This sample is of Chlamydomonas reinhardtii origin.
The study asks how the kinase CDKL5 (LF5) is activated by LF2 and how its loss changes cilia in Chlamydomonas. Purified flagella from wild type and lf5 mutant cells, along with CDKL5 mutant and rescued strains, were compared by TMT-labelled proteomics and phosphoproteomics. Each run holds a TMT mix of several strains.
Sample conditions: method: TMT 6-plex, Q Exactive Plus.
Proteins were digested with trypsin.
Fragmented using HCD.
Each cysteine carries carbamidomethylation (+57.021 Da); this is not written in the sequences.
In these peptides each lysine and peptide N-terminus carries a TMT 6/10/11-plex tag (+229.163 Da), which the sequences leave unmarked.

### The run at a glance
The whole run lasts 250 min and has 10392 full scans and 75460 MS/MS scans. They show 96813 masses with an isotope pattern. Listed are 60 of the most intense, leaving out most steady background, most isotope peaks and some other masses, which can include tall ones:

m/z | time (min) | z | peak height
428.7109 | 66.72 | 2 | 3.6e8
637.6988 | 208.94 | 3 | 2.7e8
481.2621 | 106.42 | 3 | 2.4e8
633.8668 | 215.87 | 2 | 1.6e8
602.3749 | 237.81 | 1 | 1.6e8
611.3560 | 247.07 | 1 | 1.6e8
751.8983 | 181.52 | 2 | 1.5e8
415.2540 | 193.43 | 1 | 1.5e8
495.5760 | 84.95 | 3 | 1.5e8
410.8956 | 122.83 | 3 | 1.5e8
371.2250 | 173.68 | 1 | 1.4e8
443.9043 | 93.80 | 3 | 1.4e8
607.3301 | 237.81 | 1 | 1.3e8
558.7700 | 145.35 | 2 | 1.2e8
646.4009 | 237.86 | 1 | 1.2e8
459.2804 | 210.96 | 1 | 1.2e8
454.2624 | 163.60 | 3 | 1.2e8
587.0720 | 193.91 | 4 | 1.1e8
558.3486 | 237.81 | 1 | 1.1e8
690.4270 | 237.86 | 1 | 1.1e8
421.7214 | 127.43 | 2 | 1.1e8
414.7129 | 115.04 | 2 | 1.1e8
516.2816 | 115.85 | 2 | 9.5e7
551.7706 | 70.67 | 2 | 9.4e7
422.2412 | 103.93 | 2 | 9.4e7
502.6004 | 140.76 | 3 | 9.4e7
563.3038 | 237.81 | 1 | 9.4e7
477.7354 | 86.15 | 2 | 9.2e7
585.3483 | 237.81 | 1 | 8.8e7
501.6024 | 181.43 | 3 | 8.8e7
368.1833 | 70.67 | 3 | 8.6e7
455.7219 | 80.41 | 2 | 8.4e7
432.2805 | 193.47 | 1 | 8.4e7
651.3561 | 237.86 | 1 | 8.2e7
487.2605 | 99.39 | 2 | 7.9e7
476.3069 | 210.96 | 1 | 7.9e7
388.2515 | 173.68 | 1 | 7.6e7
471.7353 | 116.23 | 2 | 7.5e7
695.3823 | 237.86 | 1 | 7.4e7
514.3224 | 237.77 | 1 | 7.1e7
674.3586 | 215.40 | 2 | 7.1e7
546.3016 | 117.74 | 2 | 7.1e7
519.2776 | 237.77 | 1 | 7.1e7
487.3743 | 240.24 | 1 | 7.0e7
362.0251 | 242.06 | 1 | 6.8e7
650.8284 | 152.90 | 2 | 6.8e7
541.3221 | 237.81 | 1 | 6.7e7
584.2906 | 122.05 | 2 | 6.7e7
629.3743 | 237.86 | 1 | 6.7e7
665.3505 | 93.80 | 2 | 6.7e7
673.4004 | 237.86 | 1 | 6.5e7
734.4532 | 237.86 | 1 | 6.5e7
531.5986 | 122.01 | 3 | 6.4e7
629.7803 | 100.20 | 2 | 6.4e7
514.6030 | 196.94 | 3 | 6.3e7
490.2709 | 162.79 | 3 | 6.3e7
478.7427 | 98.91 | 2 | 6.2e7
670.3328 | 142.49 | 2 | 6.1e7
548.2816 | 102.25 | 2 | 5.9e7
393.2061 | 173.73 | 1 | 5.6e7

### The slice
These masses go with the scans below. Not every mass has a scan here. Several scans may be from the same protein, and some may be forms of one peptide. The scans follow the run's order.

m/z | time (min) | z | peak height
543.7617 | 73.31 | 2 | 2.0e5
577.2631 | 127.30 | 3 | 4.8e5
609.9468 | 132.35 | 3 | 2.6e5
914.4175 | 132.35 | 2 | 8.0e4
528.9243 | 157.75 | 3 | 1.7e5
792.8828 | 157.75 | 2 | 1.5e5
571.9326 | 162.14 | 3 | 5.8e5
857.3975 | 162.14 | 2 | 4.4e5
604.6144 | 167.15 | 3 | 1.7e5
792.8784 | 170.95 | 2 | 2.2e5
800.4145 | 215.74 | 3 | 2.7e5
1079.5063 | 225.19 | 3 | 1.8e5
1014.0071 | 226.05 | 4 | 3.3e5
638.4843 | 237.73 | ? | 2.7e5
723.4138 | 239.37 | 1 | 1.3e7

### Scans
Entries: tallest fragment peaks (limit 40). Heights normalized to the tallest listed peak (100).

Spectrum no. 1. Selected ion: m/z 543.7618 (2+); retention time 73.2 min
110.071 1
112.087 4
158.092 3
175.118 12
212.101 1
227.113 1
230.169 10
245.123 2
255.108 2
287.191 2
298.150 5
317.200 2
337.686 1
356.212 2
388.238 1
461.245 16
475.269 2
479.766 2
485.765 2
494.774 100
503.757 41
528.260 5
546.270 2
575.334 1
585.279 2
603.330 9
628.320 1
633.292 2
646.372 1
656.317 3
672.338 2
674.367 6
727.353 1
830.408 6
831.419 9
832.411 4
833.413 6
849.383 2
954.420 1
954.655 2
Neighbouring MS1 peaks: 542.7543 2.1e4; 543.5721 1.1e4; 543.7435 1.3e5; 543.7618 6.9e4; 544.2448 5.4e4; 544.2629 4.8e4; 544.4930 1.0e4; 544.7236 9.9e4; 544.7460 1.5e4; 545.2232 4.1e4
Identified fragments:
mz,ion
112.087,immonium R-NH3
158.092,y1-NH3
175.118,y1
230.169,tag ion
317.200,b1
388.238,b2
475.269,b3
494.774,prec-H3PO4^2
575.334,a4
603.330,b4
646.372,a5
672.338,y7-H3PO4
674.367,b5
Plausible peptides:
  SASQAAS[+79.9663]R, probability 99%
From: Uncharacterized protein (CHLRE_16g682850v5, A0A2K3CUY1)

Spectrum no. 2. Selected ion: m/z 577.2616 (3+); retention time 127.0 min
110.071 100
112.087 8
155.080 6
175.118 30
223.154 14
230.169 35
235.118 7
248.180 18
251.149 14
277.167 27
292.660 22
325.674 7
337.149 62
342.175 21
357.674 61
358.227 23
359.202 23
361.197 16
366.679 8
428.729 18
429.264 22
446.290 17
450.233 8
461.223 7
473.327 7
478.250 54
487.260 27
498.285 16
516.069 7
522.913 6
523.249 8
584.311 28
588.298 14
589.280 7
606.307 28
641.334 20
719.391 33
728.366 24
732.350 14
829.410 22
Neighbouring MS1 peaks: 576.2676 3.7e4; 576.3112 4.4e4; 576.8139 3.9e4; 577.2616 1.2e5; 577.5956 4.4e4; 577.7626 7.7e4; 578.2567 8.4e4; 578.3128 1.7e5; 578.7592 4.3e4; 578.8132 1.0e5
Identified fragments:
mz,ion
112.087,immonium R-NH3
175.118,y1
230.169,tag ion
292.660,y6^2
342.175,y3-NH3
358.227,b1
359.202,y3
429.264,b2
487.260,y5
498.285,b3-H3PO4
584.311,y6
641.334,y7
728.366,y8
732.350,b5-H3PO4
829.410,y9
Plausible peptides:
  QAS[+79.9663]M[+15.9949]SATSGPGAPSR, probability 85%
  QASM[+15.9949]S[+79.9663]ATSGPGAPSR, probability 15%
The doubt is over which residue is modified.
From: Uncharacterized protein (CHLRE_16g682850v5, A0A2K3CUY1)

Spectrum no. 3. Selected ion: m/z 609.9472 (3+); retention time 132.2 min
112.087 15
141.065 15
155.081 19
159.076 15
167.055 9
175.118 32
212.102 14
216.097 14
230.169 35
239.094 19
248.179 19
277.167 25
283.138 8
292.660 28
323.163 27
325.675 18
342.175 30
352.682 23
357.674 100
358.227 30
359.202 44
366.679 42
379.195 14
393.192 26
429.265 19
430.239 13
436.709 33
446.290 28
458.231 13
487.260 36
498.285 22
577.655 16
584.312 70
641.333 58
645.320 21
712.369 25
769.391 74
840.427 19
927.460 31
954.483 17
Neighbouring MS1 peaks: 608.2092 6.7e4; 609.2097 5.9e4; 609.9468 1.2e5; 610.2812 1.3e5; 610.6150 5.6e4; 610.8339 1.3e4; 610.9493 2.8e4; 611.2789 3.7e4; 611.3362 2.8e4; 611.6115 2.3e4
Identified fragments:
mz,ion
112.087,immonium R-NH3
141.065,internal SA-H2O
155.081,internal GP
159.076,internal SA
175.118,y1
212.102,internal GPG
216.097,internal SAG
230.169,tag ion
283.138,internal GAGP
292.660,y6^2
342.175,y3-NH3
358.227,b1
359.202,y3
429.265,b2
430.239,y4
487.260,y5
498.285,b3-H3PO4
584.312,y6
641.333,y7
645.320,b4-H3PO4
712.369,y8
769.391,y9
840.427,y10
927.460,y11
Plausible peptides:
  QAS[+79.9663]M[+15.9949]SASAGAGPGAPSR, probability 95%
From: Uncharacterized protein (CHLRE_16g682850v5, A0A2K3CUY1)

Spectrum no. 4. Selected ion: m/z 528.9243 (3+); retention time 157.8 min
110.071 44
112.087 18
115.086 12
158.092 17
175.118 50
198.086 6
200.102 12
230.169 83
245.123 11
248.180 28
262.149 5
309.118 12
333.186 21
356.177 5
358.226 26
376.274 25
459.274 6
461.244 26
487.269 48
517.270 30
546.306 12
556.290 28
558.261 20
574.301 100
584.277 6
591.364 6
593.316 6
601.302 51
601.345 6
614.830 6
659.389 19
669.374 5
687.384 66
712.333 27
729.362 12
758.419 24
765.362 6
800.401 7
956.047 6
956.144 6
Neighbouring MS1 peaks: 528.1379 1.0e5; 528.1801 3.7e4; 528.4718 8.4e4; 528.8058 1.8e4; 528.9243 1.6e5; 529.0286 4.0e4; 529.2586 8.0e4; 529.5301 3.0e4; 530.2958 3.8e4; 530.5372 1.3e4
Identified fragments:
mz,ion
112.087,immonium R-NH3
158.092,y1-NH3
175.118,y1
200.102,internal AQ
230.169,tag ion
245.123,y2-NH3
262.149,y2
333.186,y3
358.226,b1
459.274,a2
461.244,y5
487.269,b2
546.306,a3
556.290,b3-H2O
574.301,b3
601.302,y7-H3PO4
659.389,a4
669.374,b4-H2O
687.384,b4
729.362,y8-H3PO4
758.419,b5
800.401,y9-H3PO4
Plausible peptides:
  QESLAQAS[+79.9663]GAASR, probability 99%
From: Uncharacterized protein (CHLRE_16g682850v5, A0A2K3CUY1)

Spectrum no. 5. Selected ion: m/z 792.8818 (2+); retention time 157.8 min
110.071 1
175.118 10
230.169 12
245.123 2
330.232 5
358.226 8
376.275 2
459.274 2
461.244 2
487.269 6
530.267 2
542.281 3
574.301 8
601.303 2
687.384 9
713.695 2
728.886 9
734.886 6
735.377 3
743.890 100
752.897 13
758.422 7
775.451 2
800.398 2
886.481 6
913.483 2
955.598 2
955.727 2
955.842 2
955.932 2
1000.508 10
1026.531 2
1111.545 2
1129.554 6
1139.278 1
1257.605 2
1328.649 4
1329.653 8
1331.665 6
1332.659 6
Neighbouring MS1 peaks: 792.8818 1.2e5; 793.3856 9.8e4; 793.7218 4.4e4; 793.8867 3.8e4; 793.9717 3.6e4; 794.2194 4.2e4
The same neutral mass as scan 4, in a different charge state and at about the same time. The peaks in common include scan 4's b1, b2, b3, b4, b5, y1 and y5.
Identified fragments:
mz,ion
175.118,y1
230.169,tag ion
245.123,y2-NH3
330.232,a1
358.226,b1
459.274,a2
461.244,y5
487.269,b2
530.267,y6-H3PO4
574.301,b3
601.303,y7-H3PO4
687.384,b4
743.890,prec-H3PO4^2
758.422,b5
800.398,y9-H3PO4
886.481,b6
913.483,y10-H3PO4
1000.508,y11-H3PO4
1026.531,b8-H3PO4
1129.554,y12-H3PO4
Plausible peptides:
  QESLAQAS[+79.9663]GAASR, probability 99%
From: Uncharacterized protein (CHLRE_16g682850v5, A0A2K3CUY1)

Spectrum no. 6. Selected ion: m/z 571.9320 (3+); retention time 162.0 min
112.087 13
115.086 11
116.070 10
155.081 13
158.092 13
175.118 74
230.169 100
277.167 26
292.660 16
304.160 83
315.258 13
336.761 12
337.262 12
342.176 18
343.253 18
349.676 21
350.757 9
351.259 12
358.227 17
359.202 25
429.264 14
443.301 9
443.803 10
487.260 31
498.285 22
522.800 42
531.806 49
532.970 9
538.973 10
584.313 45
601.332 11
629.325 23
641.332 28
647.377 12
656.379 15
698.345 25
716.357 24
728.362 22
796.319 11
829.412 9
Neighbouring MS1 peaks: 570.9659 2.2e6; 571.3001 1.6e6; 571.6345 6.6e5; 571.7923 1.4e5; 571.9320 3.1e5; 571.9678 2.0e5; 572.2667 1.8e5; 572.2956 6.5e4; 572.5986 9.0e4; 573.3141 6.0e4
Compared with scan 2, the neutral mass is about 15.99 Da lighter. Shared peaks include scan 2's y1, y3, y5, y6, y6^2, y7, y8 and y9.
Identified fragments:
mz,ion
112.087,immonium R-NH3
155.081,internal GP
158.092,y1-NH3
175.118,y1
230.169,tag ion
292.660,y6^2
342.176,y3-NH3
358.227,b1
359.202,y3
429.264,b2
487.260,y5
498.285,b3-H3PO4
584.313,y6
629.325,b4-H3PO4
641.332,y7
716.357,b5-H3PO4
728.362,y8
796.319,b5-H2O
829.412,y9
Plausible peptides:
  QAS[+79.9663]MSATSGPGAPSR, probability 95%
From: Uncharacterized protein (CHLRE_16g682850v5, A0A2K3CUY1)

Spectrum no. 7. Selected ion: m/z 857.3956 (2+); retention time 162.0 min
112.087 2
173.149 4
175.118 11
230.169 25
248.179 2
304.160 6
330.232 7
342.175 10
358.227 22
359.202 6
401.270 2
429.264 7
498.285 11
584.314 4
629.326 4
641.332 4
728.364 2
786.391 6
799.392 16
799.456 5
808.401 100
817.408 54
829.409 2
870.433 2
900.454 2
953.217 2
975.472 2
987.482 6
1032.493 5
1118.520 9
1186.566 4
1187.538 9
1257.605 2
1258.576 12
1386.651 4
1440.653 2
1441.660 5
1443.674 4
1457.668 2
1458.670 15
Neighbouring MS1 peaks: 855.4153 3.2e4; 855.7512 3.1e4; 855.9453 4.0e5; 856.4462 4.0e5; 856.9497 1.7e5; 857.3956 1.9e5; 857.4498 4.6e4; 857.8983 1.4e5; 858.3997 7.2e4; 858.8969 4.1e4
Same neutral mass as scan 6, in a different charge state and at about the same time. The peaks in common include that scan's b1, b2, y1, y3, y6, y7, y8 and y9.
Identified fragments:
mz,ion
112.087,immonium R-NH3
175.118,y1
230.169,tag ion
330.232,a1
342.175,y3-NH3
358.227,b1
359.202,y3
401.270,a2
429.264,b2
498.285,b3-H3PO4
584.314,y6
629.326,b4-H3PO4
641.332,y7
728.364,y8
808.401,prec-H3PO4^2
829.409,y9
900.454,y10
975.472,b8-H3PO4
987.482,y11
1032.493,b9-H3PO4
1118.520,y12
1186.566,b11-H3PO4
1187.538,y13-H3PO4
1257.605,b12-H3PO4
1258.576,y14-H3PO4
Plausible peptides:
  QAS[+79.9663]MSATSGPGAPSR, probability 99%
From: Uncharacterized protein (CHLRE_16g682850v5, A0A2K3CUY1)

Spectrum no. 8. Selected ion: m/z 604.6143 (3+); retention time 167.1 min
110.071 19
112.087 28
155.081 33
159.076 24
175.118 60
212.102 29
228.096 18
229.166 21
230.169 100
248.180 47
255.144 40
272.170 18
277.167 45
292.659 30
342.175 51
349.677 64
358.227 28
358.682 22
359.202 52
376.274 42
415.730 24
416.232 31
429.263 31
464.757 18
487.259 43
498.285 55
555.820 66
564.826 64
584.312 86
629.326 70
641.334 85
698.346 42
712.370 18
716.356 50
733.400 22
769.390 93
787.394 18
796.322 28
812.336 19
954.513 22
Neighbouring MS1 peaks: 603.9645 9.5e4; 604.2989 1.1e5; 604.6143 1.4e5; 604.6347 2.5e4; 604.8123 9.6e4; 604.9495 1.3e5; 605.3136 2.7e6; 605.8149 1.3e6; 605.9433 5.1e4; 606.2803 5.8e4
Relative to scan 3, this peptide measures about 16.00 Da lighter. The peaks in common include that scan's y1, y3, y5, y6, y6^2, y7, y8 and y9.
Identified fragments:
mz,ion
112.087,immonium R-NH3
155.081,internal GP
159.076,internal SA
175.118,y1
212.102,internal GPG
230.169,tag ion
292.659,y6^2
342.175,y3-NH3
358.227,b1
359.202,y3
429.263,b2
487.259,y5
498.285,b3-H3PO4
584.312,y6
629.326,b4-H3PO4
641.334,y7
712.370,y8
716.356,b5-H3PO4
769.390,y9
787.394,b6-H3PO4
796.322,b5-H2O
Plausible peptides:
  QAS[+79.9663]MSASAGAGPGAPSR, probability 99%
From: Uncharacterized protein (CHLRE_16g682850v5, A0A2K3CUY1)

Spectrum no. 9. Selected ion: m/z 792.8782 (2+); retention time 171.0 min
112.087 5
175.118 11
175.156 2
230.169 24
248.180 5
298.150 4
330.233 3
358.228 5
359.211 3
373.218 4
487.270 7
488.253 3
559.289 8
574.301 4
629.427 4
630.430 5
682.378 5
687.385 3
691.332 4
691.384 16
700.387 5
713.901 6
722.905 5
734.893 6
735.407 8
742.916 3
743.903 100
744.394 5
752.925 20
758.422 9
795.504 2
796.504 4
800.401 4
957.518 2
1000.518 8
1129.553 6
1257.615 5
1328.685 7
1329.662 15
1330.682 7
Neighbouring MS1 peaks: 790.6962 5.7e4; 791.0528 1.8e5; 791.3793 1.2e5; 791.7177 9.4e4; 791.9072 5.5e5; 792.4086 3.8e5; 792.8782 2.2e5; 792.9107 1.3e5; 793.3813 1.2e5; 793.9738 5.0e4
Identified fragments:
mz,ion
112.087,immonium R-NH3
175.118,y1
230.169,tag ion
330.233,a1
358.228,b1
487.270,b2
574.301,b3
687.385,b4
758.422,b5
800.401,y9-H3PO4
957.518,b7
1000.518,y11-H3PO4
1129.553,y12-H3PO4
Plausible peptides:
  QESLAQAS[+79.9663]GAASR, probability 45%
  QESLAQASGAAS[+79.9663]R, probability 40%
The doubt is over which residue is modified.
From: Uncharacterized protein (CHLRE_16g682850v5, A0A2K3CUY1)

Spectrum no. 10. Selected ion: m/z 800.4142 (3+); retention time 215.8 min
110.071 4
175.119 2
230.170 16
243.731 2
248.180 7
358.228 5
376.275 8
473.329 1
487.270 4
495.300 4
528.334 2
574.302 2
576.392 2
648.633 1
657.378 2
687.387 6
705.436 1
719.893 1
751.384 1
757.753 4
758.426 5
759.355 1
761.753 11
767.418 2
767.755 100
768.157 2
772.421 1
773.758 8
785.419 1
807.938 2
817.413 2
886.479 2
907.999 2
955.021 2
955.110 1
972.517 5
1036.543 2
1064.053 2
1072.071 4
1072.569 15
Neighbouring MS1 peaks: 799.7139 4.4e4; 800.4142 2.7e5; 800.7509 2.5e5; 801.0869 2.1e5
Compared with scan 4, this peptide measures about 814.47 Da heavier. The peaks in common include that scan's b1, b2, b3, b4 and b5.
Identified fragments:
mz,ion
230.170,tag ion
358.228,b1
376.275,y1
487.270,b2
495.300,y6^2
574.302,b3
576.392,y3
687.387,b4
705.436,y4
758.426,b5
767.755,prec-H3PO4^3
772.421,y13-H3PO4^2
807.938,y14-H3PO4^2
886.479,b6
907.999,y16-H3PO4^2
972.517,y17-H3PO4^2
Plausible peptides:
  QESLAQAS[+79.9663]GAASRQESLK, probability 50%
  QESLAQASGAAS[+79.9663]RQESLK, probability 50%
The doubt is over which residue is modified.
From: Uncharacterized protein (CHLRE_16g682850v5, A0A2K3CUY1)

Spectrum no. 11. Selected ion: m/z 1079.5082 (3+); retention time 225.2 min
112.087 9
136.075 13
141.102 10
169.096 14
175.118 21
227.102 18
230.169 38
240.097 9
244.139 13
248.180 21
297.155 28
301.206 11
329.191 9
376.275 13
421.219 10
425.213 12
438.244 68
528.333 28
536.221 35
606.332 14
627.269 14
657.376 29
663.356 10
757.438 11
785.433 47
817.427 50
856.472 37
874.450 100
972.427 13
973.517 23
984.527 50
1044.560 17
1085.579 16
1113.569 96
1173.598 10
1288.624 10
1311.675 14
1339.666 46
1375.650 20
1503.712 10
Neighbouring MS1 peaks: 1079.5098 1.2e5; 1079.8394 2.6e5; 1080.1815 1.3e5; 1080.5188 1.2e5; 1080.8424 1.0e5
Identified fragments:
mz,ion
112.087,immonium R-NH3
141.102,internal PA-CO
169.096,internal PA
175.118,y1
227.102,internal EP
230.169,tag ion
244.139,y2-H3PO4
297.155,internal PAQ
301.206,b1
425.213,internal PAQQ
438.244,y4-H3PO4
528.333,b4
536.221,y4
606.332,y6-H3PO4
627.269,internal PAQQSD
657.376,b5
663.356,y7-H3PO4
757.438,a6
785.433,b6
817.427,y9-H3PO4
856.472,b7
874.450,y10-H3PO4
972.427,y10
973.517,y11-H3PO4
984.527,b8
1044.560,y12-H3PO4
1085.579,a9
1113.569,b9
1173.598,y13-H3PO4
1288.624,y14-H3PO4
1311.675,a11
1339.666,b11
1375.650,y15-H3PO4
1503.712,y16-H3PO4
Plausible peptides:
  AGGLEQAQEPEPAQQSDEAVGPGGPAPPS[+79.9663]R, probability 99%
From: Uncharacterized protein (CHLRE_16g682850v5, A0A2K3CUY1)

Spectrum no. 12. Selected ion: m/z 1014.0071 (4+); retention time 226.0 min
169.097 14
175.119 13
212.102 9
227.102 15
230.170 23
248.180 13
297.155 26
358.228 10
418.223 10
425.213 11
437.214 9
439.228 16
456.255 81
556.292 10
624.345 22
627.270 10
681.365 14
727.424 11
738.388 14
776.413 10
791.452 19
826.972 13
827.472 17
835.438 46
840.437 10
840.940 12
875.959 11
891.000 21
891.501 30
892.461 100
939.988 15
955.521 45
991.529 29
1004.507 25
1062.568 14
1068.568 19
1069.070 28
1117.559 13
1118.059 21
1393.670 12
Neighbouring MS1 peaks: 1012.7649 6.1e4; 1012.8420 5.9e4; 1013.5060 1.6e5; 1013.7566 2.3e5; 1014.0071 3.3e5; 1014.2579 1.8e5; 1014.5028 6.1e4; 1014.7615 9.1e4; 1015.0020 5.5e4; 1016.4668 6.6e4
Identified fragments:
mz,ion
169.097,internal PA
175.119,y1
212.102,internal GPG
227.102,internal EP
230.170,tag ion
297.155,internal PAQ
358.228,b1
418.223,y9^2
425.213,internal PAQQ
439.228,y4-NH3
456.255,y4
556.292,b3-H3PO4
624.345,y6
627.270,internal PAQQSD
681.365,y7
727.424,b10-H3PO4^2
738.388,y8
776.413,b10^2
791.452,b11-H3PO4^2
826.972,b12-H3PO4^2
827.472,b12-H3PO4^2 M+1
835.438,y9
840.437,b11^2
840.940,b11^2 M+1
875.959,b12^2
891.000,b13-H3PO4^2
891.501,b13-H3PO4^2 M+1
892.461,y10
939.988,b13^2
955.521,b14-H3PO4^2
991.529,y11
1004.507,b14^2
1062.568,y12
1068.568,b16-H3PO4^2
1069.070,b16-H3PO4^2 M+1
1117.559,b16^2
1118.059,b16^2 M+1
1393.670,y15
Plausible peptides:
  QES[+79.9663]LKAGGLEQAQEPEPAQQSDEAVGPGGPAPPSR picked at isotope +2, probability 95%
From: Uncharacterized protein (CHLRE_16g682850v5, A0A2K3CUY1)

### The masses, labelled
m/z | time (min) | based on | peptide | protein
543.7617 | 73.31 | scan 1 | SASQAAS[+79.9663]R | Uncharacterized protein (A0A2K3CUY1)
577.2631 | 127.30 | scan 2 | QAS[+79.9663]M[+15.9949]SATSGPGAPSR (site uncertain) | Uncharacterized protein (A0A2K3CUY1)
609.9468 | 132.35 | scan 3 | QAS[+79.9663]M[+15.9949]SASAGAGPGAPSR | Uncharacterized protein (A0A2K3CUY1)
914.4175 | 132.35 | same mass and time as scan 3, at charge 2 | QAS[+79.9663]M[+15.9949]SASAGAGPGAPSR | Uncharacterized protein (A0A2K3CUY1)
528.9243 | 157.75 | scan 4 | QESLAQAS[+79.9663]GAASR | Uncharacterized protein (A0A2K3CUY1)
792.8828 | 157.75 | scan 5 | QESLAQAS[+79.9663]GAASR | Uncharacterized protein (A0A2K3CUY1)
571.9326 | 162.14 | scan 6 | QAS[+79.9663]MSATSGPGAPSR | Uncharacterized protein (A0A2K3CUY1)
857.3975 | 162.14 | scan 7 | QAS[+79.9663]MSATSGPGAPSR | Uncharacterized protein (A0A2K3CUY1)
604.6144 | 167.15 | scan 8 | QAS[+79.9663]MSASAGAGPGAPSR | Uncharacterized protein (A0A2K3CUY1)
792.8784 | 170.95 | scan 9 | QESLAQAS[+79.9663]GAASR (site uncertain) | Uncharacterized protein (A0A2K3CUY1)
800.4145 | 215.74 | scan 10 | QESLAQAS[+79.9663]GAASRQESLK (site uncertain) | Uncharacterized protein (A0A2K3CUY1)
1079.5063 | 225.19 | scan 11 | AGGLEQAQEPEPAQQSDEAVGPGGPAPPS[+79.9663]R | Uncharacterized protein (A0A2K3CUY1)
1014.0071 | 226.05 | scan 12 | QES[+79.9663]LKAGGLEQAQEPEPAQQSDEAVGPGGPAPPSR picked at isotope +2 | Uncharacterized protein (A0A2K3CUY1)
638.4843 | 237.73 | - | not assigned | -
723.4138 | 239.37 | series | likely an ethoxylated polymer, one of a series with steps of C2H4O | -

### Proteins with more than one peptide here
- Scans 1, 2, 3, 4, 5, 6, 7, 8, 9, 10, 11 and 12: 7 peptides of Uncharacterized protein (CHLRE_16g682850v5, A0A2K3CUY1). These scans cover residues 604-659, 666-680 and 697-713 of its 864 residues.